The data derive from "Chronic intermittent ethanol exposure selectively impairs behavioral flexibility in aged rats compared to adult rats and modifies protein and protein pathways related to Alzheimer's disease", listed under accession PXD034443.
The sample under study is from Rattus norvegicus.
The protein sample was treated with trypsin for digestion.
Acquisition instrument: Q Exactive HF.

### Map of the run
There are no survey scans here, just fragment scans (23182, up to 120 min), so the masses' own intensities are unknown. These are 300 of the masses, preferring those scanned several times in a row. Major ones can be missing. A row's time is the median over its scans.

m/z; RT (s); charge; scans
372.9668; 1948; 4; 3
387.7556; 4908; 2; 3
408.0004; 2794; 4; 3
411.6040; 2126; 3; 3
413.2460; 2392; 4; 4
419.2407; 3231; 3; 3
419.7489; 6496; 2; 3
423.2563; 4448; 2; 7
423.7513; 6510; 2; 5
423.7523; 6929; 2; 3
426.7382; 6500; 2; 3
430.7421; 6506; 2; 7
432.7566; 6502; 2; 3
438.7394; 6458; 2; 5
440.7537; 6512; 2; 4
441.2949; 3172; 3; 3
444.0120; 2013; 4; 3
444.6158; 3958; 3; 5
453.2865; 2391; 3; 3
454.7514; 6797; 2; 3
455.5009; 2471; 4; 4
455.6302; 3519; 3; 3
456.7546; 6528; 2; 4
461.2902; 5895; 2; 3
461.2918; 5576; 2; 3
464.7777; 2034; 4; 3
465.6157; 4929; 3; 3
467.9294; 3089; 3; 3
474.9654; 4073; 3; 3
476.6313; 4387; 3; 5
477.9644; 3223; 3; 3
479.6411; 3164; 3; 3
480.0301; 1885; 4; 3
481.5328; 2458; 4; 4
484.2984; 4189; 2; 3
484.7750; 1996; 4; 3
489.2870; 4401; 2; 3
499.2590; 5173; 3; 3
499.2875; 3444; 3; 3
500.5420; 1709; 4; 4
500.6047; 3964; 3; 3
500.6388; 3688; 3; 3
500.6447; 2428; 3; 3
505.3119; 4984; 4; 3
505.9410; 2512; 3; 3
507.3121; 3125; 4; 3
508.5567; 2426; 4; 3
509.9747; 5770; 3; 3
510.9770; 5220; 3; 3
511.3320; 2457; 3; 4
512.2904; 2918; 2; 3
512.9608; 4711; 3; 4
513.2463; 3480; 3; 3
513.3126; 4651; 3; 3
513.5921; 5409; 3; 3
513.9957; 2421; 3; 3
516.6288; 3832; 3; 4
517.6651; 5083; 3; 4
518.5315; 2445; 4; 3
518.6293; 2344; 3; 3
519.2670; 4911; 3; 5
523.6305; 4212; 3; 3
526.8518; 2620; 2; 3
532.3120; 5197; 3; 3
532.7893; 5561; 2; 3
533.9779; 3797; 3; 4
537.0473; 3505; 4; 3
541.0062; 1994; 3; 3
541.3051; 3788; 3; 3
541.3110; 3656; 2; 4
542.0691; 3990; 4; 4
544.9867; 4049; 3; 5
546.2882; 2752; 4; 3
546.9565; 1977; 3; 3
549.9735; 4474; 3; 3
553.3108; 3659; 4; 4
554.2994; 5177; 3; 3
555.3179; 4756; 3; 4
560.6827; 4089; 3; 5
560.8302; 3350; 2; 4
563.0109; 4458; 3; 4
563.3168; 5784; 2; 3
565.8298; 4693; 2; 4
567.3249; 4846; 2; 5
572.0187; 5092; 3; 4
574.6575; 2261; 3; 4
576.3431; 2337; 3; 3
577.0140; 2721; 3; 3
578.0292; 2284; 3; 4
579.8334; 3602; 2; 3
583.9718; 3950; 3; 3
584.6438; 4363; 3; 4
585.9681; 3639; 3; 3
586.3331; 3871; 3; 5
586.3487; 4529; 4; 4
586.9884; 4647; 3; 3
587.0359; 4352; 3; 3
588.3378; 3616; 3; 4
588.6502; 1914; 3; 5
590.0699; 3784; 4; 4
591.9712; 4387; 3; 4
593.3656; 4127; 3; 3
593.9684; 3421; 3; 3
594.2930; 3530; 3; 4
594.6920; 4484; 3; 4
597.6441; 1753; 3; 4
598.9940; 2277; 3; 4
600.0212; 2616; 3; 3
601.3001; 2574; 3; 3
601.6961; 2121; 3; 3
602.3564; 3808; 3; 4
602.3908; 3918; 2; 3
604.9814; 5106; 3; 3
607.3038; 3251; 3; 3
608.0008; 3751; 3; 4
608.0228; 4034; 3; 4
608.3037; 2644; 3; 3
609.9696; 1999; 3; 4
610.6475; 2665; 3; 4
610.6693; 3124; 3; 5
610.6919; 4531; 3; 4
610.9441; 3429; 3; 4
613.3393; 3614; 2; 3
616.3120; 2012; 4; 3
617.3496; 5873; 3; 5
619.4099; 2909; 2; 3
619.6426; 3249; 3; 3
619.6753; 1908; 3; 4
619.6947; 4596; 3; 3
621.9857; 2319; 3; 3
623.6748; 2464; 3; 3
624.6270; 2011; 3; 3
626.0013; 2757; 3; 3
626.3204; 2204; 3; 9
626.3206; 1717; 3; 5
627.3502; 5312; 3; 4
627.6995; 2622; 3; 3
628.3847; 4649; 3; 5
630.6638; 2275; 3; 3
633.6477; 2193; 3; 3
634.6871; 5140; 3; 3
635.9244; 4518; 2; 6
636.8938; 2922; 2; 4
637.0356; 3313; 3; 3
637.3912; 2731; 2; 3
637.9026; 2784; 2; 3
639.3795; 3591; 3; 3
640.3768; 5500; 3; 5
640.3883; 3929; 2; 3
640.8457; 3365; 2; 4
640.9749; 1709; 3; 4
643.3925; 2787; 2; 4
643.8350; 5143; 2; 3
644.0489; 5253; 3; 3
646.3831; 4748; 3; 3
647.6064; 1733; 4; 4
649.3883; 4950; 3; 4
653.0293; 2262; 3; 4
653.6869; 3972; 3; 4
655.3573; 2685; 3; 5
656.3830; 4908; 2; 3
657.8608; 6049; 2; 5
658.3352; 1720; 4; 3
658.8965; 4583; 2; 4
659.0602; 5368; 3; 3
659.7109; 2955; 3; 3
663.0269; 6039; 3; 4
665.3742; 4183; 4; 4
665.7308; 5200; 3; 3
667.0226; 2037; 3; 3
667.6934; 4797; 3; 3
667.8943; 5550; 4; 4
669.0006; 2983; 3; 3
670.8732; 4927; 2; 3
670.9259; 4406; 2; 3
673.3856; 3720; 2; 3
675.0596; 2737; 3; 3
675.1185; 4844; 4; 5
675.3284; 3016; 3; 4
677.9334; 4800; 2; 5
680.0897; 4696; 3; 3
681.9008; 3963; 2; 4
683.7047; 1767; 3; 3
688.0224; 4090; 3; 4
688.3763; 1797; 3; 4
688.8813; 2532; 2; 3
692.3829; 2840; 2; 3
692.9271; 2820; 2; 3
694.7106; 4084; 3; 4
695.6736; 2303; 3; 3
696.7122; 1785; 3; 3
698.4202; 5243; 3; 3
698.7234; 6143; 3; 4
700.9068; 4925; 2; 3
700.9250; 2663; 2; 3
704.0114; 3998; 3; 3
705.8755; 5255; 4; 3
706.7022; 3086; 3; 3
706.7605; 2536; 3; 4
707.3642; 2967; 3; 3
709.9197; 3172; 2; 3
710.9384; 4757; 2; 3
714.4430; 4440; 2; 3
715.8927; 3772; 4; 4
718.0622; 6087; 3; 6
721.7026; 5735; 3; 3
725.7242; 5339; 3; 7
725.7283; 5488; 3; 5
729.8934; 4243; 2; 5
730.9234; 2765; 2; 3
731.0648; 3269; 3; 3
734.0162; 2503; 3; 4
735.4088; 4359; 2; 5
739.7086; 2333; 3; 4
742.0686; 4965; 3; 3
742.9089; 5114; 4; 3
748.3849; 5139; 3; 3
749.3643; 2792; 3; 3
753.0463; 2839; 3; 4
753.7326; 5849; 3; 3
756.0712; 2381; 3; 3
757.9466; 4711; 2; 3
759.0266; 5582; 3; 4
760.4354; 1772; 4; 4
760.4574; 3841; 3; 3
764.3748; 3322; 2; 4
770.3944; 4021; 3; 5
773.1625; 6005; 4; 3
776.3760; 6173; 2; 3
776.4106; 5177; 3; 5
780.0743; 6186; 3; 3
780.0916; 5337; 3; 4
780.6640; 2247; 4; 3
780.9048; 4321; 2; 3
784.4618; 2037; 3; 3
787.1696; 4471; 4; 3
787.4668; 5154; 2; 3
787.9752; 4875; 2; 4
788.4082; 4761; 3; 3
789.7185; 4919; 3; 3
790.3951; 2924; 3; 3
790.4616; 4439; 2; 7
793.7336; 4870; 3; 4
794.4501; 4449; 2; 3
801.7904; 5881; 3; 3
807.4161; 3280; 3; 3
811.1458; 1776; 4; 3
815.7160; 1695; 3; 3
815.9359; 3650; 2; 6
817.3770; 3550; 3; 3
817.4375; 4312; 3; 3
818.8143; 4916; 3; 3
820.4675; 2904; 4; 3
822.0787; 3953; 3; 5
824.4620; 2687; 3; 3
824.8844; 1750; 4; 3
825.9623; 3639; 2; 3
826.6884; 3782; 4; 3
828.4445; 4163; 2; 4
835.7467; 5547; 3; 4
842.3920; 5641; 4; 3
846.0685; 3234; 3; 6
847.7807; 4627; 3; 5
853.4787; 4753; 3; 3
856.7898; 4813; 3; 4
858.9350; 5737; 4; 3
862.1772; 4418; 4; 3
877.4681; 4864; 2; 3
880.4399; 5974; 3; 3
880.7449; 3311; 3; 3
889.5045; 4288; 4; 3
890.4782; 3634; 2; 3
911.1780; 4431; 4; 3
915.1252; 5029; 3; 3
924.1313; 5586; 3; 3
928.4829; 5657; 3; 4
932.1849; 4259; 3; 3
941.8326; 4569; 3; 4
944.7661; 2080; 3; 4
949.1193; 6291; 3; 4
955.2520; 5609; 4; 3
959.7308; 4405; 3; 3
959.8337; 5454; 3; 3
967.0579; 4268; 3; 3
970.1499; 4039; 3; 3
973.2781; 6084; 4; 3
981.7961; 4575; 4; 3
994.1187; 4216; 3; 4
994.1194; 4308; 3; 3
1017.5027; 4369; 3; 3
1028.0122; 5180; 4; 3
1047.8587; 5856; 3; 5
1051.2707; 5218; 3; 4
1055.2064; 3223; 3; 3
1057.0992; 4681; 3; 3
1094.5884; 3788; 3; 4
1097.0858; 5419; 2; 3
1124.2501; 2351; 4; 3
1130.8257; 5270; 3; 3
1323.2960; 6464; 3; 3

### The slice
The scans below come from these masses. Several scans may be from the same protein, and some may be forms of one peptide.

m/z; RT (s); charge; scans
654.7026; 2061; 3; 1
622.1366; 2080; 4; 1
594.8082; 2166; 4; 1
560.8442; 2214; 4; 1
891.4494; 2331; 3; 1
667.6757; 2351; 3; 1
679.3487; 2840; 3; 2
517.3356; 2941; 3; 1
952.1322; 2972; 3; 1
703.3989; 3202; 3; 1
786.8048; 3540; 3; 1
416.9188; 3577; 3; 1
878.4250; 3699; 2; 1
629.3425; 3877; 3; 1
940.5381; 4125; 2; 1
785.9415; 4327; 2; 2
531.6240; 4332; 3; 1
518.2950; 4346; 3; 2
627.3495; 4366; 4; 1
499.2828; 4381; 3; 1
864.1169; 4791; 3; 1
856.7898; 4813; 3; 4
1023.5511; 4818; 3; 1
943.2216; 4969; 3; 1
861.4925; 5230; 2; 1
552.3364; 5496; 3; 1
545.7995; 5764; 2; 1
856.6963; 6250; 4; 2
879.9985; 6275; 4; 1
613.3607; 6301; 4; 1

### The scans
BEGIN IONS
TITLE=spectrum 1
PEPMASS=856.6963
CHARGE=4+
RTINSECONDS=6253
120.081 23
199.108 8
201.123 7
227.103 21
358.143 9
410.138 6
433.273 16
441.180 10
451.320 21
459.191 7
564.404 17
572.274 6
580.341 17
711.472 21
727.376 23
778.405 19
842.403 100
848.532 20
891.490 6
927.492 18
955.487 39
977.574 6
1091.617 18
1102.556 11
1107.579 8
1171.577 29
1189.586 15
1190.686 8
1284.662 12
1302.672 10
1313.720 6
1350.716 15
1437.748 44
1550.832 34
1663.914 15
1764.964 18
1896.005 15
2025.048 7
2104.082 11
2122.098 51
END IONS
Suggested sequence: (tmtpro)-QFM(ox)DIFSLPEMTLLSC(cam)VNEHFLK(tmtpro) [confident]
Peak assignments: [(120.081, "Imm-F"), (199.108, "int. PE-CO"), (201.123, "int. SL"), (227.103, "int. PE"), (358.143, "int. PEM"), (410.138, "int. FM(ox)D"), (433.273, "b1"), (451.320, "y1"), (459.191, "int. PEMT"), (564.404, "y2"), (572.274, "int. PEMTL"), (580.341, "b2"), (711.472, "y3"), (727.376, "b3"), (778.405, "b4-CH4SO"), (842.403, "b4"), (848.532, "y4"), (891.490, "b5-CH4SO"), (927.492, "a5"), (955.487, "b5"), (977.574, "y5"), (1091.617, "y6"), (1102.556, "b6"), (1171.577, "b7-H2O"), (1189.586, "b7"), (1190.686, "y7"), (1284.662, "b8-H2O"), (1302.672, "b8"), (1350.716, "y8"), (1437.748, "y9"), (1550.832, "y10"), (1663.914, "y11"), (1764.964, "y12"), (1896.005, "y13"), (2025.048, "y14"), (2104.082, "y15-H2O"), (2122.098, "y15")]

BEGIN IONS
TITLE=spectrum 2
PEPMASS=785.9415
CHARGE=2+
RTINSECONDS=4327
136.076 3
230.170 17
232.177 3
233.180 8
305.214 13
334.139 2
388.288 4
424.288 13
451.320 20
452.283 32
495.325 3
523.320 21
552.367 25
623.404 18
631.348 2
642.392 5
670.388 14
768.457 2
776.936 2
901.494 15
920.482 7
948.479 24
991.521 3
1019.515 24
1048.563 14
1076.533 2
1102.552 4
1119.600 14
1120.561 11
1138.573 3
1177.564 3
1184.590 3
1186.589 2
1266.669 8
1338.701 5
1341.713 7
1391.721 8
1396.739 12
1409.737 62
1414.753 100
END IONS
Suggested sequence: (tmtpro)-FAFDYATK(tmtpro) [confident]
Peak assignments: [(136.076, "Imm-Y"), (305.214, "tag ion"), (334.139, "int. AFD"), (424.288, "a1"), (451.320, "y1"), (452.283, "b1"), (495.325, "a2"), (523.320, "b2"), (552.367, "y2"), (623.404, "y3"), (642.392, "a3"), (670.388, "b3"), (768.457, "y4-H2O"), (776.936, "precursor-H2O(2+)"), (901.494, "y5"), (920.482, "a5"), (948.479, "b5"), (991.521, "a6"), (1019.515, "b6"), (1048.563, "y6"), (1102.552, "b7-H2O"), (1119.600, "y7"), (1120.561, "b7")]

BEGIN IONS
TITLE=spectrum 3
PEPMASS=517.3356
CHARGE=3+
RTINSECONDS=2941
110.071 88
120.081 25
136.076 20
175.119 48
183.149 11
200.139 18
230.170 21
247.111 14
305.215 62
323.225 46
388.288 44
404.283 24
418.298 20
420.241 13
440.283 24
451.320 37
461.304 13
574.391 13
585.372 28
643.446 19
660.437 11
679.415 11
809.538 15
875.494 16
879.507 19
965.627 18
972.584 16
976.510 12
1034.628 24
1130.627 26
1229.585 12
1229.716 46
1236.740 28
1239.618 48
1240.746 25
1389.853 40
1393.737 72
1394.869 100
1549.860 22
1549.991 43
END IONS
Suggested sequence: (tmtpro)-K(tmtpro)LDVTPIR [fairly confident]
Peak assignments: [(175.119, "y1"), (305.215, "tag ion"), (585.372, "y5"), (965.627, "b3"), (1549.991, "precursor")]

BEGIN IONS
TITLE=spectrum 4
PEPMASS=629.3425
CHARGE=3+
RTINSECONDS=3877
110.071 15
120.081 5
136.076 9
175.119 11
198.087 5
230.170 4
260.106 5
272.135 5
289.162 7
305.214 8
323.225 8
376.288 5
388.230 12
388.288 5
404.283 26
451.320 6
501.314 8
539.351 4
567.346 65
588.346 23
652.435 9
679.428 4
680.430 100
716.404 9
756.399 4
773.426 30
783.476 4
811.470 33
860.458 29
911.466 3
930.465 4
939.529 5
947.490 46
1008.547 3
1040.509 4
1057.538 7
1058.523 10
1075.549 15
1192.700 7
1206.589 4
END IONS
Suggested sequence: (tmtpro)-VYLMQSSGQSIVNR [confident]
Peak assignments: [(136.076, "Imm-Y"), (175.119, "y1"), (260.106, "int. MQ"), (272.135, "y2-NH3"), (289.162, "y2"), (305.214, "tag ion"), (376.288, "a1"), (388.230, "y3"), (404.283, "b1"), (501.314, "y4"), (539.351, "a2"), (567.346, "b2"), (588.346, "y5"), (652.435, "a3"), (680.430, "b3"), (716.404, "y6"), (756.399, "y7-NH3"), (773.426, "y7"), (783.476, "a4"), (811.470, "b4"), (860.458, "y8"), (930.465, "y9-NH3"), (939.529, "b5"), (947.490, "y9"), (1008.547, "b6-H2O"), (1057.538, "y10-H2O"), (1058.523, "y10-NH3"), (1075.549, "y10"), (1206.589, "y11")]

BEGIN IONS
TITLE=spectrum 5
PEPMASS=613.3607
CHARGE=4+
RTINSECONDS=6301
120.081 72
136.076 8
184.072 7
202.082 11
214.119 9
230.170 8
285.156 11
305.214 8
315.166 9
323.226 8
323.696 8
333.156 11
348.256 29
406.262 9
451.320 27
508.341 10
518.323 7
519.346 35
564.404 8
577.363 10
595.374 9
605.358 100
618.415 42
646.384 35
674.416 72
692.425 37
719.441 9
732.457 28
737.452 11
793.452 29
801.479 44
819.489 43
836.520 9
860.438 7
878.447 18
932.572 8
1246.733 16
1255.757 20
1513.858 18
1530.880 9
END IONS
Suggested sequence: not identified

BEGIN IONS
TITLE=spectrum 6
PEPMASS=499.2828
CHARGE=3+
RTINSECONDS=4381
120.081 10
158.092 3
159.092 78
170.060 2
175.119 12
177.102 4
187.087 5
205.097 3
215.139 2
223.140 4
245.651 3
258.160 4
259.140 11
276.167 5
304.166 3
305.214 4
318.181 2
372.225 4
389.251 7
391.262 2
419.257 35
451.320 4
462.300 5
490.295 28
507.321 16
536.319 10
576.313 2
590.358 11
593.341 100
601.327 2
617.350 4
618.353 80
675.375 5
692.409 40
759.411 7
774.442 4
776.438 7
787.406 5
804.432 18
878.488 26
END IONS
Suggested sequence: (tmtpro)-NAQWVGFITR [confident]
Peak assignments: [(120.081, "Imm-F"), (158.092, "y1-NH3"), (159.092, "Imm-W"), (175.119, "y1"), (177.102, "int. GF-CO"), (205.097, "int. GF"), (215.139, "int. IT"), (259.140, "y2-NH3"), (276.167, "y2"), (304.166, "int. VGF"), (305.214, "tag ion"), (318.181, "int. GFI"), (372.225, "y3-NH3"), (389.251, "y3"), (391.262, "a1"), (419.257, "b1"), (462.300, "a2"), (490.295, "b2"), (536.319, "y4"), (576.313, "y5-NH3"), (590.358, "a3"), (593.341, "y5"), (601.327, "b3-NH3"), (618.353, "b3"), (692.409, "y6"), (776.438, "a4"), (787.406, "b4-NH3"), (804.432, "b4"), (878.488, "y7")]

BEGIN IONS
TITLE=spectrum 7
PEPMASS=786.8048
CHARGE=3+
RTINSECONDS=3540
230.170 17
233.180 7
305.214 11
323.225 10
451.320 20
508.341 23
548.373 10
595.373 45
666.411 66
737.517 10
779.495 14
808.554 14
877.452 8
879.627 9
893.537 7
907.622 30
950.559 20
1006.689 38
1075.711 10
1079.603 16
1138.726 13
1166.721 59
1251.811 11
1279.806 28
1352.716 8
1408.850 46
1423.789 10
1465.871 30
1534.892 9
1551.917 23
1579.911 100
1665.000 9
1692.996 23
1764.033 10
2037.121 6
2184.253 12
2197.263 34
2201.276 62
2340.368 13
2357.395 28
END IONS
Suggested sequence: (tmtpro)-K(tmtpro)AVVC(cam)IEGNIASGK(tmtpro) [confident]
Peak assignments: [(305.214, "tag ion"), (451.320, "y1"), (508.341, "y2"), (595.373, "y3"), (666.411, "y4"), (737.517, "b1"), (779.495, "y5"), (808.554, "b2"), (879.627, "a3"), (893.537, "y6"), (907.622, "b3"), (950.559, "y7"), (1006.689, "b4"), (1079.603, "y8"), (1138.726, "a5"), (1166.721, "b5"), (1251.811, "a6"), (1279.806, "b6"), (1352.716, "y10"), (1408.850, "b7"), (1465.871, "b8"), (1551.917, "a9"), (1579.911, "b9"), (1665.000, "a10"), (1692.996, "b10"), (1764.033, "b11")]

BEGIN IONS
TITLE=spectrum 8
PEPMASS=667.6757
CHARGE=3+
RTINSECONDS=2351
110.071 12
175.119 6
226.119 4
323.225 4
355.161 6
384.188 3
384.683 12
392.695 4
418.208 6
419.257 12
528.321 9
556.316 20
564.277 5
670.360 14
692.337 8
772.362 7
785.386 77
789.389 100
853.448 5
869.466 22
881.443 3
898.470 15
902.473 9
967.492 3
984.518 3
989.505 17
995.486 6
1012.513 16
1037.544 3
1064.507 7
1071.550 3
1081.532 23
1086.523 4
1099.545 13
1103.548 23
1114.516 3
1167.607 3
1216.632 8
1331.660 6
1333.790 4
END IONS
Suggested sequence: (tmtpro)-NHNDLNSLPQEPYR [confident]
Peak assignments: [(110.071, "Imm-H"), (175.119, "y1"), (226.119, "int. PQ"), (355.161, "int. PQE"), (384.188, "b4-H2O(2+)"), (384.683, "b4-NH3(2+)"), (418.208, "y3-NH3"), (419.257, "b1"), (528.321, "a2"), (556.316, "b2"), (564.277, "y4"), (670.360, "b3"), (692.337, "y5"), (772.362, "y6-NH3"), (785.386, "b4"), (789.389, "y6"), (881.443, "b5-NH3"), (898.470, "b5"), (902.473, "y7"), (984.518, "a6"), (989.505, "y8"), (995.486, "b6-NH3"), (1012.513, "b6"), (1071.550, "a7"), (1081.532, "b7-H2O"), (1086.523, "y9-NH3"), (1099.545, "b7"), (1103.548, "y9"), (1216.632, "y10"), (1331.660, "y11")]

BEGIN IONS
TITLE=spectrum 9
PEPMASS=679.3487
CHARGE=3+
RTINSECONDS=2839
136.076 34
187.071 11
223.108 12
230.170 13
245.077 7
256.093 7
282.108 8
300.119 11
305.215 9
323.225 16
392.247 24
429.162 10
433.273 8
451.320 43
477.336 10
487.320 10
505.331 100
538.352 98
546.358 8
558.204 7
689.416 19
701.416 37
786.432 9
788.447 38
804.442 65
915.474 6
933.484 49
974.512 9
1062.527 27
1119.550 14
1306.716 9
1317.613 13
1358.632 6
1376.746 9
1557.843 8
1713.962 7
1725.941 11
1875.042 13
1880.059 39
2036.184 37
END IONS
Suggested sequence: (tmtpro)-SLPSDEEGESYSK(tmtpro) [confident]
Peak assignments: [(136.076, "Imm-Y"), (187.071, "int. EG"), (245.077, "int. DE"), (282.108, "int. PSD-H2O"), (300.119, "int. PSD"), (305.215, "tag ion"), (392.247, "b1"), (429.162, "int. PSDE"), (451.320, "y1"), (477.336, "a2"), (487.320, "b2-H2O"), (505.331, "b2"), (538.352, "y2"), (558.204, "int. PSDEE"), (689.416, "b4"), (701.416, "y3"), (786.432, "b5-H2O"), (788.447, "y4"), (804.442, "b5"), (915.474, "b6-H2O"), (933.484, "b6"), (974.512, "y6"), (1062.527, "b7"), (1119.550, "b8"), (1317.613, "b10-H2O")]

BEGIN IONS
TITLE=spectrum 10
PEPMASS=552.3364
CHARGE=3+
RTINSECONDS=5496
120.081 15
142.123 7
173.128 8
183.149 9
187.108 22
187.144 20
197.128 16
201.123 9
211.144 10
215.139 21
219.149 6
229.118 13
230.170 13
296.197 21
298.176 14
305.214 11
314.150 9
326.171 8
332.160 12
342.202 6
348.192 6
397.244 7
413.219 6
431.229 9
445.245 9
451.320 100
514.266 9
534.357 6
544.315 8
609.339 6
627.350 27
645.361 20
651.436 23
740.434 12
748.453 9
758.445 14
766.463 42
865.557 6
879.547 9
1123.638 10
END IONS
Suggested sequence: LTVFTTLIDVTK(tmtpro) [fairly confident]
Peak assignments: [(120.081, "Imm-F"), (173.128, "int. TV-CO"), (187.144, "a2"), (197.128, "b2-H2O"), (201.123, "int. TV"), (215.139, "b2"), (229.118, "int. ID"), (296.197, "b3-H2O"), (305.214, "tag ion"), (342.202, "int. LID"), (348.192, "int. TVF"), (451.320, "y1"), (534.357, "y2-H2O"), (544.315, "b5-H2O"), (645.361, "b6-H2O"), (651.436, "y3"), (748.453, "y4-H2O"), (758.445, "b7-H2O"), (766.463, "y4"), (879.547, "y5")]

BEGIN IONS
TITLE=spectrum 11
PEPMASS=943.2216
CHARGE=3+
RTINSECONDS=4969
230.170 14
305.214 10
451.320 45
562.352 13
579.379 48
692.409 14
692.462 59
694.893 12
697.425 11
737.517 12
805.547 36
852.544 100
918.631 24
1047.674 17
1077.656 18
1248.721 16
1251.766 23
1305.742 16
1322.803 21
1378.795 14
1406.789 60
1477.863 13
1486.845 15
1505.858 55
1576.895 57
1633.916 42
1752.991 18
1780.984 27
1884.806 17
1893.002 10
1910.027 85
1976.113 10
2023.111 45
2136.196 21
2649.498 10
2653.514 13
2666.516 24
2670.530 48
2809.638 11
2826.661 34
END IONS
Suggested sequence: (tmtpro)-K(tmtpro)DPQGNGTVAGFELLLQK(tmtpro) [confident]
Peak assignments: [(305.214, "tag ion"), (451.320, "y1"), (562.352, "y2-NH3"), (579.379, "y2"), (692.462, "y3"), (694.893, "b8-H2O(2+)"), (737.517, "b1"), (805.547, "y4"), (852.544, "b2"), (918.631, "y5"), (1047.674, "y6"), (1077.656, "b4"), (1248.721, "b6"), (1251.766, "y8"), (1305.742, "b7"), (1322.803, "y9"), (1378.795, "a8"), (1406.789, "b8"), (1477.863, "a9"), (1505.858, "b9"), (1576.895, "b10"), (1633.916, "b11"), (1752.991, "a12"), (1780.984, "b12"), (1893.002, "b13-NH3"), (1910.027, "b13"), (1976.113, "y16"), (2023.111, "b14"), (2136.196, "b15")]

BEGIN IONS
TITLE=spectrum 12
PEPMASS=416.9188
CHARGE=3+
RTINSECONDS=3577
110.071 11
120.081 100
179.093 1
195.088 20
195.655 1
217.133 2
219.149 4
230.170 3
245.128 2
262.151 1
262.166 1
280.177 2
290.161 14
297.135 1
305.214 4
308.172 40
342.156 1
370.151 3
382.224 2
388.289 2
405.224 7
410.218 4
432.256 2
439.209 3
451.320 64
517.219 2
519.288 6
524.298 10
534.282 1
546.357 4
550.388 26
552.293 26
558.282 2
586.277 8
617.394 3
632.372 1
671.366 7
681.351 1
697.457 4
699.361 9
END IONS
Suggested sequence: HGIPFFVK(tmtpro) [confident]
Peak assignments: [(110.071, "Imm-H"), (120.081, "Imm-F"), (195.088, "b2"), (217.133, "int. PF-CO"), (245.128, "int. PF"), (280.177, "a3"), (290.161, "b3-H2O"), (305.214, "tag ion"), (308.172, "b3"), (405.224, "b4"), (451.320, "y1"), (524.298, "a5"), (534.282, "b5-H2O"), (550.388, "y2"), (552.293, "b5"), (671.366, "a6"), (681.351, "b6-H2O"), (697.457, "y3"), (699.361, "b6")]

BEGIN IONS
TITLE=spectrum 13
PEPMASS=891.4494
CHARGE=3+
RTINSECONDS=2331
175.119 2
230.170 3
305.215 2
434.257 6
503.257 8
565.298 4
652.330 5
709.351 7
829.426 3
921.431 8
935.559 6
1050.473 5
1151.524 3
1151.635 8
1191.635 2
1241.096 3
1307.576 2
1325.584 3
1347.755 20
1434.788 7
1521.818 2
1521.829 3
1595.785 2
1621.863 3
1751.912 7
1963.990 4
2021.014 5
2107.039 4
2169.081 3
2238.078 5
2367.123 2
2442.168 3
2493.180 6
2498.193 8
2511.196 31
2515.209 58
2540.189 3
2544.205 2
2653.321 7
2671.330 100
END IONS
Suggested sequence: (tmtpro)-EMSGPN(deam)ETSSPVSEK(tmtpro)PSGSR [confident]
Peak assignments: [(175.119, "y1"), (305.215, "tag ion"), (434.257, "b1"), (503.257, "y5"), (565.298, "b2"), (652.330, "b3"), (709.351, "b4"), (921.431, "b6"), (935.559, "y6"), (1050.473, "b7"), (1151.524, "b8"), (1151.635, "y8"), (1241.096, "b19-NH3(2+)"), (1307.576, "b10-H2O"), (1325.584, "b10"), (1347.755, "y10"), (1434.788, "y11"), (1521.818, "y12"), (1751.912, "y14"), (1963.990, "y16"), (2021.014, "y17")]

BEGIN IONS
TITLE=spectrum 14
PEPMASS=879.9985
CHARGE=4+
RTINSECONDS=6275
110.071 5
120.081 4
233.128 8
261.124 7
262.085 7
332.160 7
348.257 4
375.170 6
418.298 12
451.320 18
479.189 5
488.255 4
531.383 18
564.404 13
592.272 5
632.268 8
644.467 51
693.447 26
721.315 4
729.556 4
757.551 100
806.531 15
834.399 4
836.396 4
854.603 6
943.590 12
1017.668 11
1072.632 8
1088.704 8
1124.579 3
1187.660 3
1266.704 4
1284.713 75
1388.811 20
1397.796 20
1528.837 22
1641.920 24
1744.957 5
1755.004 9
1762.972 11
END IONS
Suggested sequence: (tmtpro)-ILLLPYAGNELNM(ox)IIMLPDEHIELK(tmtpro) [confident]
Peak assignments: [(110.071, "Imm-H"), (233.128, "int. PY-CO"), (261.124, "int. PY"), (262.085, "int. NM(ox)"), (332.160, "int. PYA"), (375.170, "int. LNM(ox)"), (418.298, "b1"), (451.320, "y1"), (479.189, "int. PDEH"), (488.255, "int. LNM(ox)I"), (531.383, "b2"), (564.404, "y2"), (592.272, "int. PDEHI"), (632.268, "int. PYAGNE"), (644.467, "b3"), (693.447, "y3"), (721.315, "int. PDEHIE"), (729.556, "a4"), (757.551, "b4"), (806.531, "y4"), (854.603, "b5"), (943.590, "y5"), (1017.668, "b6"), (1072.632, "y6"), (1088.704, "b7"), (1187.660, "y7"), (1266.704, "y8-H2O"), (1284.713, "y8"), (1388.811, "b10"), (1397.796, "y9"), (1528.837, "y10"), (1641.920, "y11"), (1744.957, "b13-H2O"), (1755.004, "y12"), (1762.972, "b13")]

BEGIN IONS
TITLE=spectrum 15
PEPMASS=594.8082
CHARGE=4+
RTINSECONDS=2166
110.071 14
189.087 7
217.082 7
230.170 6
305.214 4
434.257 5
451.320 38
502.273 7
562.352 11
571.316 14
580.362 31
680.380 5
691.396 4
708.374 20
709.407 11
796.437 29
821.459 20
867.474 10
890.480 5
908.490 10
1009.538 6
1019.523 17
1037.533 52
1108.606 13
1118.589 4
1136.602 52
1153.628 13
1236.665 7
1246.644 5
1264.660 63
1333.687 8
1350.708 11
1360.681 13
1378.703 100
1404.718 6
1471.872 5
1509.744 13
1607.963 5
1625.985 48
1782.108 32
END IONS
Suggested sequence: (tmtpro)-EHHLSEVQNMASEEK(tmtpro) [confident]
Peak assignments: [(110.071, "Imm-H"), (189.087, "int. SE-CO"), (217.082, "int. SE"), (305.214, "tag ion"), (434.257, "b1"), (451.320, "y1"), (562.352, "y2-H2O"), (571.316, "b2"), (580.362, "y2"), (680.380, "a3"), (691.396, "y3-H2O"), (708.374, "b3"), (709.407, "y3"), (796.437, "y4"), (821.459, "b4"), (867.474, "y5"), (890.480, "b5-H2O"), (908.490, "b5"), (1009.538, "a6"), (1019.523, "b6-H2O"), (1037.533, "b6"), (1108.606, "a7"), (1118.589, "b7-H2O"), (1136.602, "b7"), (1236.665, "a8"), (1246.644, "b8-H2O"), (1264.660, "b8"), (1350.708, "a9"), (1360.681, "b9-H2O"), (1378.703, "b9"), (1509.744, "b10")]

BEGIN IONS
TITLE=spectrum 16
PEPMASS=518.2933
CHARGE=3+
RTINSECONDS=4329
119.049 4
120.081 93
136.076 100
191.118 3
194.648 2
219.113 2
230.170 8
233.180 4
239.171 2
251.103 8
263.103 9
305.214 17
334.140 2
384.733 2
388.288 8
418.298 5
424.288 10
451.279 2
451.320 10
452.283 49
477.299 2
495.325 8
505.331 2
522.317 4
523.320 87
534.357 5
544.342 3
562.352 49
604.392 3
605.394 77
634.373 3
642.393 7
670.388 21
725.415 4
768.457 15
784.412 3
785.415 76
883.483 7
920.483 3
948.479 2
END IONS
Against scan 2, the neutral mass is about 18.01 Da lighter. The peaks in common include scan 2's b1, b2, b3, b5 and y1. Shifted by that mass: that scan's y2 to 534.357, y3 to 605.394, y5 to 883.483.
Suggested sequence: (tmtpro)-FAFDYAT(-h2o)K(tmtpro) [fairly confident]
Peak assignments: [(120.081, "Imm-F"), (136.076, "Imm-Y"), (191.118, "int. AF-CO"), (219.113, "int. AF"), (263.103, "int. FD"), (305.214, "tag ion"), (334.140, "int. AFD"), (384.733, "y4(2+)"), (424.288, "a1"), (451.320, "y1"), (452.283, "b1"), (495.325, "a2"), (523.320, "b2"), (534.357, "y2"), (605.394, "y3"), (642.393, "a3"), (670.388, "b3"), (768.457, "y4"), (785.415, "b4"), (883.483, "y5"), (920.483, "a5"), (948.479, "b5")]

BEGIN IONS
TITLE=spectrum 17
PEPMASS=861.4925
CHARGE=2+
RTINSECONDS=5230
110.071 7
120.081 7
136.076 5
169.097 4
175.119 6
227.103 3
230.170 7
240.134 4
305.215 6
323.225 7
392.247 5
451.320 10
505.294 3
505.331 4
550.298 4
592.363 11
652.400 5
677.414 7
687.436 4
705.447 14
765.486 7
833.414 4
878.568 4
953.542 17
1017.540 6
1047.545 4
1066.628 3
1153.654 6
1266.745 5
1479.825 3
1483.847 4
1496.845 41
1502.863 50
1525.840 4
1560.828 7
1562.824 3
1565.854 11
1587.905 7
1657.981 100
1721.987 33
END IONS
Suggested sequence: (tmtpro)-SLSIPVSLLM(ox)GER [fairly confident]
Peak assignments: [(175.119, "y1"), (305.215, "tag ion"), (392.247, "b1"), (505.331, "b2"), (592.363, "b3"), (687.436, "b4-H2O"), (705.447, "b4"), (953.542, "y9-CH4SO"), (1017.540, "y9"), (1066.628, "y10-CH4SO"), (1153.654, "y11-CH4SO"), (1266.745, "y12-CH4SO"), (1721.987, "precursor")]

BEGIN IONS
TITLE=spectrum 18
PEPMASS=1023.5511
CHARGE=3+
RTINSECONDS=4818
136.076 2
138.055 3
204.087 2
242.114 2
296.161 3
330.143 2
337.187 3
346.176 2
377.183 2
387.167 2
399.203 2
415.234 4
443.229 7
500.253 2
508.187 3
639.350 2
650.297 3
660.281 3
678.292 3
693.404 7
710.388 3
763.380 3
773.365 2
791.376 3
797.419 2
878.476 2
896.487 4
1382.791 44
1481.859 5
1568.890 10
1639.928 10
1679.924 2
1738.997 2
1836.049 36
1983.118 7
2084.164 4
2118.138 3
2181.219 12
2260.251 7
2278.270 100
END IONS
Suggested sequence: IGPSYC(cam)LPPTFPVASVPC(cam)K(tmtpro)PGGPIPR [fairly confident]
Peak assignments: [(136.076, "Imm-Y"), (242.114, "int. GPS"), (296.161, "int. PPT"), (337.187, "b4-H2O"), (346.176, "int. PTF"), (415.234, "int. FPVA"), (443.229, "int. PPTF"), (500.253, "b5-H2O"), (508.187, "int. PSYC(cam)"), (639.350, "int. PPTFPV"), (650.297, "a6"), (660.281, "b6-H2O"), (678.292, "b6"), (693.404, "y7"), (763.380, "a7"), (773.365, "b7-H2O"), (791.376, "b7"), (1382.791, "y10"), (1481.859, "y11"), (1568.890, "y12"), (1639.928, "y13"), (1738.997, "y14"), (1836.049, "y15"), (1983.118, "y16"), (2084.164, "y17"), (2181.219, "y18"), (2260.251, "y19-H2O"), (2278.270, "y19")]

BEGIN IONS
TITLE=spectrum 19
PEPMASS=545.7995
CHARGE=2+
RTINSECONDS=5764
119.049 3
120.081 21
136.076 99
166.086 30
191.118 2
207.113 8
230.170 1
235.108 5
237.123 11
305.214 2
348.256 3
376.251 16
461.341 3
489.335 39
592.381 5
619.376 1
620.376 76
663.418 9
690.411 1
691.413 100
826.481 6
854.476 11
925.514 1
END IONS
Suggested sequence: (tmtpro)-ALMAYAF [confident]
Peak assignments: [(120.081, "Imm-F"), (136.076, "Imm-Y"), (166.086, "y1"), (207.113, "int. AY-CO"), (235.108, "int. AY"), (237.123, "y2"), (305.214, "tag ion"), (348.256, "a1"), (376.251, "b1"), (461.341, "a2"), (489.335, "b2"), (592.381, "a3"), (620.376, "b3"), (663.418, "a4"), (691.413, "b4"), (826.481, "a5"), (854.476, "b5"), (925.514, "b6")]

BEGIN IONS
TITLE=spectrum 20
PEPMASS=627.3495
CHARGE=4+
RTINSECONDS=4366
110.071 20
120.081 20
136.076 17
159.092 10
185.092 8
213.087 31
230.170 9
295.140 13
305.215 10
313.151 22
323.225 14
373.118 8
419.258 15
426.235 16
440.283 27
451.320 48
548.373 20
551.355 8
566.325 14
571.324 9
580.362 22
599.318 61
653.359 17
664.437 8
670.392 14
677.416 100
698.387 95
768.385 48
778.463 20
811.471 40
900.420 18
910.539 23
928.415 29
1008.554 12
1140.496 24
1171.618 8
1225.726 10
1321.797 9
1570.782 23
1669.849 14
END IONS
Suggested sequence: (tmtpro)-YMVLVPSQLYTETPEK(tmtpro) [confident]
Peak assignments: [(136.076, "Imm-Y"), (185.092, "int. PS"), (295.140, "int. PSQ-H2O"), (305.215, "tag ion"), (313.151, "int. PSQ"), (426.235, "int. PSQL"), (440.283, "a1"), (451.320, "y1"), (571.324, "a2"), (580.362, "y2"), (599.318, "b2"), (670.392, "a3"), (677.416, "y3"), (698.387, "b3"), (778.463, "y4"), (811.471, "b4"), (910.539, "b5"), (1008.554, "y6"), (1171.618, "y7")]

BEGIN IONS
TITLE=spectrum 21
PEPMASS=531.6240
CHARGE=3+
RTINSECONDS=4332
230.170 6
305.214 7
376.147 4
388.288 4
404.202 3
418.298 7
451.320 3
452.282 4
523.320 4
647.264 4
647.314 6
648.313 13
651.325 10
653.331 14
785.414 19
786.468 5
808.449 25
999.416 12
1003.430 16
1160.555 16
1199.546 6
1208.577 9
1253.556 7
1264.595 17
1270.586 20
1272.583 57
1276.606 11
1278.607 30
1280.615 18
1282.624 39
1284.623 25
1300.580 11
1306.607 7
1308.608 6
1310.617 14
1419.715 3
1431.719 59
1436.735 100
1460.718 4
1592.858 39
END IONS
Suggested sequence: (tmtpro)-FAFDYATK(tmtpro) plus a sodium ion in place of a proton (+21.982 Da), site not determined [tentative]
Peak assignments: [(305.214, "tag ion"), (451.320, "y1"), (452.282, "b1"), (523.320, "b2"), (786.468, "y4"), (1592.858, "precursor")]

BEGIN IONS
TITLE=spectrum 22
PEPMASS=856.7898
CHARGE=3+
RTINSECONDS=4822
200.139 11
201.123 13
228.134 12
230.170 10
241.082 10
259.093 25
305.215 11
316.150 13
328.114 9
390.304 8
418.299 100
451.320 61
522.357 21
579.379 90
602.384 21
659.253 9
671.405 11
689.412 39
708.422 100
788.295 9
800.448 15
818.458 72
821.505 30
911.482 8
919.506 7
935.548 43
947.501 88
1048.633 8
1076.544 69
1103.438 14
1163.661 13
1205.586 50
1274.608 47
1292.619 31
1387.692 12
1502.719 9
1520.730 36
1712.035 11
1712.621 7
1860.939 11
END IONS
Suggested sequence: (tmtpro)-LPSSEEEESLDINIEGAK(tmtpro) [confident]
Peak assignments: [(200.139, "int. IN-CO"), (201.123, "int. SL"), (228.134, "int. IN"), (241.082, "int. EE-H2O"), (259.093, "int. EE"), (305.215, "tag ion"), (316.150, "int. SLD"), (390.304, "a1"), (418.299, "b1"), (451.320, "y1"), (522.357, "y2"), (579.379, "y3"), (602.384, "b3"), (659.253, "int. PSSEEE"), (671.405, "b4-H2O"), (689.412, "b4"), (708.422, "y4"), (800.448, "b5-H2O"), (818.458, "b5"), (821.505, "y5"), (919.506, "a6"), (935.548, "y6"), (947.501, "b6"), (1048.633, "y7"), (1076.544, "b7"), (1163.661, "y8"), (1205.586, "b8"), (1274.608, "b9-H2O"), (1292.619, "b9"), (1387.692, "b10-H2O"), (1502.719, "b11-H2O"), (1520.730, "b11"), (1860.939, "b14")]

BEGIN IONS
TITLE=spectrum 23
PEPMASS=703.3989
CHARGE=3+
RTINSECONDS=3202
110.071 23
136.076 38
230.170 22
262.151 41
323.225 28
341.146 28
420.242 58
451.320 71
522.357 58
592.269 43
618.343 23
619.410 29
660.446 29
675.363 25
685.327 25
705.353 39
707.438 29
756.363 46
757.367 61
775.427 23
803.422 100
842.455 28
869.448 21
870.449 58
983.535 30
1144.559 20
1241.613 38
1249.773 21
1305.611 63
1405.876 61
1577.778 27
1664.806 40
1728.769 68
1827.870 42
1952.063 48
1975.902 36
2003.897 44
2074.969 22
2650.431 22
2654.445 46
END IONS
Suggested sequence: (tmtpro)-K(tmtpro)PDGC(cam)AIC(cam)FK(tmtpro) [tentative] / (tmtpro)-LEINRGHMTTEAK(tmtpro) [doubtful]
Another sequence also explains some of the peaks.
Peak assignments (top candidate): [(451.320, "y1")]

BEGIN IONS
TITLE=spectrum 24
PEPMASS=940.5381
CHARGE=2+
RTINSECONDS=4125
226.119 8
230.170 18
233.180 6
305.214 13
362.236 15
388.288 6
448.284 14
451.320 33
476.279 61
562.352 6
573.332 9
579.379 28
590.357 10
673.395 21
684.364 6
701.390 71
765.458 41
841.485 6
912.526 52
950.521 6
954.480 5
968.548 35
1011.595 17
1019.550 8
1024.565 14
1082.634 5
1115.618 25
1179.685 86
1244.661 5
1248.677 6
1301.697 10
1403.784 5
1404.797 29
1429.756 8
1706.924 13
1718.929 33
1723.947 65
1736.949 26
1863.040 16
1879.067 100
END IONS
Suggested sequence: (tmtpro)-GNPQPAVFWQK(tmtpro) [confident]
Peak assignments: [(226.119, "int. PQ"), (305.214, "tag ion"), (362.236, "b1"), (448.284, "a2"), (451.320, "y1"), (476.279, "b2"), (562.352, "y2-NH3"), (573.332, "b3"), (579.379, "y2"), (673.395, "a4"), (684.364, "b4-NH3"), (701.390, "b4"), (765.458, "y3"), (912.526, "y4"), (968.548, "b7"), (1011.595, "y5"), (1082.634, "y6"), (1115.618, "b8"), (1179.685, "y7"), (1301.697, "b9"), (1404.797, "y9"), (1429.756, "b10")]

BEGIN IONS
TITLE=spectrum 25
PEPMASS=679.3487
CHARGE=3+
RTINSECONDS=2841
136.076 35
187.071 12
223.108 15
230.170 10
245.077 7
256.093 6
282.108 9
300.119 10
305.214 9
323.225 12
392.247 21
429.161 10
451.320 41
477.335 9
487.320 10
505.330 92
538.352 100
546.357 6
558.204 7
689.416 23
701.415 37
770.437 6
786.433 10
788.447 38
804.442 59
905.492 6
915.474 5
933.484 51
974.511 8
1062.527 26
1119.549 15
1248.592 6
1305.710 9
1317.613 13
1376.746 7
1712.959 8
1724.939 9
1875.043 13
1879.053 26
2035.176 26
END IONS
The same precursor as scan 9 and at about the same time. The peaks in common include that scan's b6, b7, b8, y1, y2, y3, y4 and y6.
Suggested sequence: (tmtpro)-SLPSDEEGESYSK(tmtpro) [confident]
Peak assignments: [(136.076, "Imm-Y"), (187.071, "int. EG"), (245.077, "int. DE"), (282.108, "int. PSD-H2O"), (300.119, "int. PSD"), (305.214, "tag ion"), (392.247, "b1"), (429.161, "int. PSDE"), (451.320, "y1"), (477.335, "a2"), (487.320, "b2-H2O"), (505.330, "b2"), (538.352, "y2"), (558.204, "int. PSDEE"), (689.416, "b4"), (701.415, "y3"), (770.437, "y4-H2O"), (786.433, "b5-H2O"), (788.447, "y4"), (804.442, "b5"), (905.492, "a6"), (915.474, "b6-H2O"), (933.484, "b6"), (974.511, "y6"), (1062.527, "b7"), (1119.549, "b8"), (1248.592, "b9"), (1317.613, "b10-H2O")]

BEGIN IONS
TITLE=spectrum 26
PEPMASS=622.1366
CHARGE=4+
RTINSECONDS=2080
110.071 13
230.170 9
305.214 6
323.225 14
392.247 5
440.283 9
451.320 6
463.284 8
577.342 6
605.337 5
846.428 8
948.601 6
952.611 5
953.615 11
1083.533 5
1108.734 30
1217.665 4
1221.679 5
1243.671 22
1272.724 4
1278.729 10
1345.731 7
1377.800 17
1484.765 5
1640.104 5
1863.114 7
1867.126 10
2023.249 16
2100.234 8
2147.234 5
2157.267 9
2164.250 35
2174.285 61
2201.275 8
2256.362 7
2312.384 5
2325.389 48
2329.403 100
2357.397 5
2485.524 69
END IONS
Suggested sequence: (tmtpro)-SAPGGGN(deam)K(tmtpro)VPQK(tmtpro)K(tmtpro) [fairly confident]
Peak assignments: [(305.214, "tag ion"), (392.247, "b1"), (451.320, "y1"), (463.284, "b2"), (846.428, "b7"), (1108.734, "y4"), (1278.729, "b8"), (1377.800, "b9"), (1640.104, "y6"), (2023.249, "y11"), (2485.524, "precursor")]

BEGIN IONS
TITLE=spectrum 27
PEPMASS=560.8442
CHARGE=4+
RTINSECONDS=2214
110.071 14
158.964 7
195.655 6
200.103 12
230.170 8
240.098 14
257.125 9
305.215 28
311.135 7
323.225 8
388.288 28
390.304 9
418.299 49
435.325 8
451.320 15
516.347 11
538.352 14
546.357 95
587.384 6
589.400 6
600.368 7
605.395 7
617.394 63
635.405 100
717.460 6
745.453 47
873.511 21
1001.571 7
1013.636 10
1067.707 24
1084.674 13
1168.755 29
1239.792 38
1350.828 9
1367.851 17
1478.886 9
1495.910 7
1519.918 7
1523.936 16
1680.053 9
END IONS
Suggested sequence: (tmtpro)-IQAQQQATK(tmtpro)PSK(tmtpro) [confident]
Peak assignments: [(200.103, "int. QA"), (257.125, "int. QQ"), (305.215, "tag ion"), (390.304, "a1"), (418.299, "b1"), (451.320, "y1"), (538.352, "y2"), (546.357, "b2"), (587.384, "int. ATK(tmtpro)-H2O"), (589.400, "a3"), (600.368, "b3-NH3"), (605.395, "int. ATK(tmtpro)"), (617.394, "b3"), (635.405, "y3"), (717.460, "a4"), (745.453, "b4"), (873.511, "b5"), (1001.571, "b6"), (1067.707, "y4"), (1168.755, "y5"), (1239.792, "y6"), (1350.828, "y7-NH3"), (1367.851, "y7"), (1478.886, "y8-NH3"), (1495.910, "y8")]

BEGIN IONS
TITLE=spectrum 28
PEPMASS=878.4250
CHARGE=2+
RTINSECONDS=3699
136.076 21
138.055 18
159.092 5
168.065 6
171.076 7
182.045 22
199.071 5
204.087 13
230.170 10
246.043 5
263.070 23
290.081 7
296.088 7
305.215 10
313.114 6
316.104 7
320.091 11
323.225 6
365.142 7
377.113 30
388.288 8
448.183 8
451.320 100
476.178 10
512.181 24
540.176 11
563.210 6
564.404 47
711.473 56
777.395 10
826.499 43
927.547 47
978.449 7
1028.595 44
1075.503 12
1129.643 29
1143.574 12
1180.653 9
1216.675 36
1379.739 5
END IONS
Suggested sequence: DM(ox)GGYSTTTDFIK(tmtpro) [confident]
Peak assignments: [(136.076, "Imm-Y"), (199.071, "b2-CH4SO"), (263.070, "b2"), (305.215, "tag ion"), (313.114, "b4-CH4SO"), (320.091, "b3"), (377.113, "b4"), (451.320, "y1"), (476.178, "b5-CH4SO"), (512.181, "a5"), (540.176, "b5"), (563.210, "b6-CH4SO"), (564.404, "y2"), (711.473, "y3"), (826.499, "y4"), (927.547, "y5"), (1028.595, "y6"), (1129.643, "y7"), (1216.675, "y8"), (1379.739, "y9")]

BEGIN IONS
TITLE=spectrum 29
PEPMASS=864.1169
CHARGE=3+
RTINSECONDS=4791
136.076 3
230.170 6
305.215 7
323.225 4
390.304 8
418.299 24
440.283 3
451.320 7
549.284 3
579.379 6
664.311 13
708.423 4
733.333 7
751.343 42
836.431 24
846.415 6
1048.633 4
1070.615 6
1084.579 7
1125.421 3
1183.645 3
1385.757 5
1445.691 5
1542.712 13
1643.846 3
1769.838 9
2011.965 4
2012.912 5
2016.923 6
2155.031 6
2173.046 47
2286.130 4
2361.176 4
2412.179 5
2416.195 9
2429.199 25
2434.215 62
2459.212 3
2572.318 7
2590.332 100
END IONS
Suggested sequence: (tmtpro)-LPSSEEEESLDINIEGAK(tmtpro) and a sodium ion in place of a proton (+21.982 Da), position not fixed by the fragments [tentative]
Peak assignments: [(305.215, "tag ion"), (390.304, "a1"), (418.299, "b1"), (451.320, "y1"), (579.379, "y3"), (708.423, "y4"), (1048.633, "y7"), (1385.757, "y10"), (1542.712, "b11"), (1643.846, "y12"), (1769.838, "b13"), (2011.965, "b15"), (2155.031, "y17-H2O"), (2173.046, "y17"), (2590.332, "precursor")]

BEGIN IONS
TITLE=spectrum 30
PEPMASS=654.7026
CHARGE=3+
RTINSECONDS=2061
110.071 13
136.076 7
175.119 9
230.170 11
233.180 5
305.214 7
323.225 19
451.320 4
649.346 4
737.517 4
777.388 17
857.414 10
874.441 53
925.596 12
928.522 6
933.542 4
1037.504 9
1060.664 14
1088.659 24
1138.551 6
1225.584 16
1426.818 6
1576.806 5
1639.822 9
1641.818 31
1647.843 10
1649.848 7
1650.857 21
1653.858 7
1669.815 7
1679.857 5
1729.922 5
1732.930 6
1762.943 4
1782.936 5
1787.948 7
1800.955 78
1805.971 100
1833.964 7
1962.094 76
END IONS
Suggested sequence: (tmtpro)-K(tmtpro)STYPPSGPTYR [confident]
Peak assignments: [(136.076, "Imm-Y"), (175.119, "y1"), (305.214, "tag ion"), (737.517, "b1"), (777.388, "y7"), (857.414, "y8-NH3"), (874.441, "y8"), (925.596, "b3"), (1037.504, "y9"), (1060.664, "a4"), (1088.659, "b4"), (1138.551, "y10"), (1225.584, "y11"), (1426.818, "b8"), (1962.094, "precursor")]

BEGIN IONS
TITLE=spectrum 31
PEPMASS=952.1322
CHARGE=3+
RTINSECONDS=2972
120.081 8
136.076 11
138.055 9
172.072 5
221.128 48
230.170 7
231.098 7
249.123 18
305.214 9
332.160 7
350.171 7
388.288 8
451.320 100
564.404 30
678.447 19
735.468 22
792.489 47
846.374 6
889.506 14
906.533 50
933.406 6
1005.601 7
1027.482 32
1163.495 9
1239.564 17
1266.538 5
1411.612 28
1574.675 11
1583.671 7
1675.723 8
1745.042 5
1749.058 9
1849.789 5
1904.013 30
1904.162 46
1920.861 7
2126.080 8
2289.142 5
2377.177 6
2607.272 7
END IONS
Suggested sequence: TFTESYAARPDGDYTSSVNGGNIK(tmtpro) [confident]
Peak assignments: [(120.081, "Imm-F"), (136.076, "Imm-Y"), (172.072, "int. NG"), (221.128, "a2"), (231.098, "int. TE"), (249.123, "b2"), (305.214, "tag ion"), (332.160, "b3-H2O"), (350.171, "b3"), (451.320, "y1"), (564.404, "y2"), (678.447, "y3"), (735.468, "y4"), (792.489, "y5"), (889.506, "y6-NH3"), (906.533, "y6"), (1005.601, "y7"), (1027.482, "b9"), (1239.564, "b11"), (1411.612, "b13"), (1574.675, "b14"), (1675.723, "b15"), (1849.789, "b17"), (2126.080, "y18"), (2289.142, "y19")]

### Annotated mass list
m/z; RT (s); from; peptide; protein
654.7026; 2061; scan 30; (tmtpro)-K(tmtpro)STYPPSGPTYR; Asah1
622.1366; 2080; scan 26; (tmtpro)-SAPGGGN(deam)K(tmtpro)VPQK(tmtpro)K(tmtpro); Npm1
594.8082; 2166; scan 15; (tmtpro)-EHHLSEVQNMASEEK(tmtpro); Idh3B
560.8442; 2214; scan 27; (tmtpro)-IQAQQQATK(tmtpro)PSK(tmtpro); Srcin1
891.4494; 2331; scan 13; (tmtpro)-EMSGPN(deam)ETSSPVSEK(tmtpro)PSGSR; Srcin1
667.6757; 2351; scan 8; (tmtpro)-NHNDLNSLPQEPYR; Gaa
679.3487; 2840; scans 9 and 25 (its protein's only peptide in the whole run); (tmtpro)-SLPSDEEGESYSK(tmtpro); Penk (rests on one peptide)
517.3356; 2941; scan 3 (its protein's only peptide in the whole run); (tmtpro)-K(tmtpro)LDVTPIR; Adgrf5 (rests on one peptide)
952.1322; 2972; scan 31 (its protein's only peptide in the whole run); TFTESYAARPDGDYTSSVNGGNIK(tmtpro); Zc2hc1a (rests on one peptide)
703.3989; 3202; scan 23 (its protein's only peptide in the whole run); (tmtpro)-K(tmtpro)PDGC(cam)AIC(cam)FK(tmtpro) (only a guess); Angel2, if the peptide is right (rests on one peptide)
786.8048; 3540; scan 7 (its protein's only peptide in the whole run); (tmtpro)-K(tmtpro)AVVC(cam)IEGNIASGK(tmtpro); Tk2 (rests on one peptide)
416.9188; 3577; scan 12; HGIPFFVK(tmtpro); A1i3 (or a close relative)
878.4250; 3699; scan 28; DM(ox)GGYSTTTDFIK(tmtpro); Idh3B
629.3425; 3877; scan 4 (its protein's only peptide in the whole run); (tmtpro)-VYLMQSSGQSIVNR; Abcb10 (rests on one peptide)
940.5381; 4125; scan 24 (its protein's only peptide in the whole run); (tmtpro)-GNPQPAVFWQK(tmtpro); Robo2 (rests on one peptide)
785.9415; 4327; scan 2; (tmtpro)-FAFDYATK(tmtpro); Idh3B
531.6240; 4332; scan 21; (tmtpro)-FAFDYATK(tmtpro) with a sodium ion in place of a proton (+21.982 Da) (unlocalised) (only a guess); Idh3B, if the peptide is right
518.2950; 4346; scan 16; (tmtpro)-FAFDYAT(-h2o)K(tmtpro); Idh3B
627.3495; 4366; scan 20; (tmtpro)-YMVLVPSQLYTETPEK(tmtpro); A1i3 (or a close relative)
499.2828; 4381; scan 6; (tmtpro)-NAQWVGFITR; Asah1
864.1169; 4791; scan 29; (tmtpro)-LPSSEEEESLDINIEGAK(tmtpro), carrying a sodium ion in place of a proton (+21.982 Da) at an undetermined site (only a guess); A1i3 (or a close relative), if the peptide is right
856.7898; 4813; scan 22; (tmtpro)-LPSSEEEESLDINIEGAK(tmtpro); A1i3 (or a close relative)
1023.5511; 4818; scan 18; IGPSYC(cam)LPPTFPVASVPC(cam)K(tmtpro)PGGPIPR; Pfas
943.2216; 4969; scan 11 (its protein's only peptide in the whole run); (tmtpro)-K(tmtpro)DPQGNGTVAGFELLLQK(tmtpro); Gas7 (rests on one peptide)
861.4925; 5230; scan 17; (tmtpro)-SLSIPVSLLM(ox)GER; Gaa
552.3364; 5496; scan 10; LTVFTTLIDVTK(tmtpro); Asah1
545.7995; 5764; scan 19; (tmtpro)-ALMAYAF; A1i3 (or a close relative)
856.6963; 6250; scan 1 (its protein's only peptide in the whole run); (tmtpro)-QFM(ox)DIFSLPEMTLLSC(cam)VNEHFLK(tmtpro); Nt5dc3 (rests on one peptide)
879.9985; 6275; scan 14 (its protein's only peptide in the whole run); (tmtpro)-ILLLPYAGNELNM(ox)IIMLPDEHIELK(tmtpro); Serpinb6a (rests on one peptide)
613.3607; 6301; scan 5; not assigned; -

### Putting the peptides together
- Scans 2, 15, 16 and 28: 3 peptides of Isocitrate dehydrogenase [NAD] subunit beta, mitochondrial (Idh3B, Q68FX0). These scans cover residues 82-96, 200-207 and 362-374 of its 385 residues. Scan 21 may belong here too.
- Scans 6, 10 and 30: 3 peptides of Acid ceramidase (Asah1, Q6P7S1). These scans cover residues 32-43, 244-253 and 366-377 of its 394 residues.
- Scans 8 and 17: 2 peptides of Lysosomal alpha-glucosidase (Gaa, Q6P7A9). These scans cover residues 673-686 and 935-947 of its 953 residues.
- Scans 12, 19, 20 and 22: 4 peptides of Alpha-1-inhibitor 3 (A1i3, P14046). These scans cover residues 31-46, 94-111, 359-366 and 1151-1157 of its 1477 residues. Each could also come from a close relative. Scan 29 may belong here too.
- Scans 13 and 27: 2 peptides of SRC kinase signaling inhibitor 1 (Srcin1, A0ABK0LBK2). These scans cover residues 1427-1458 of its 1476 residues.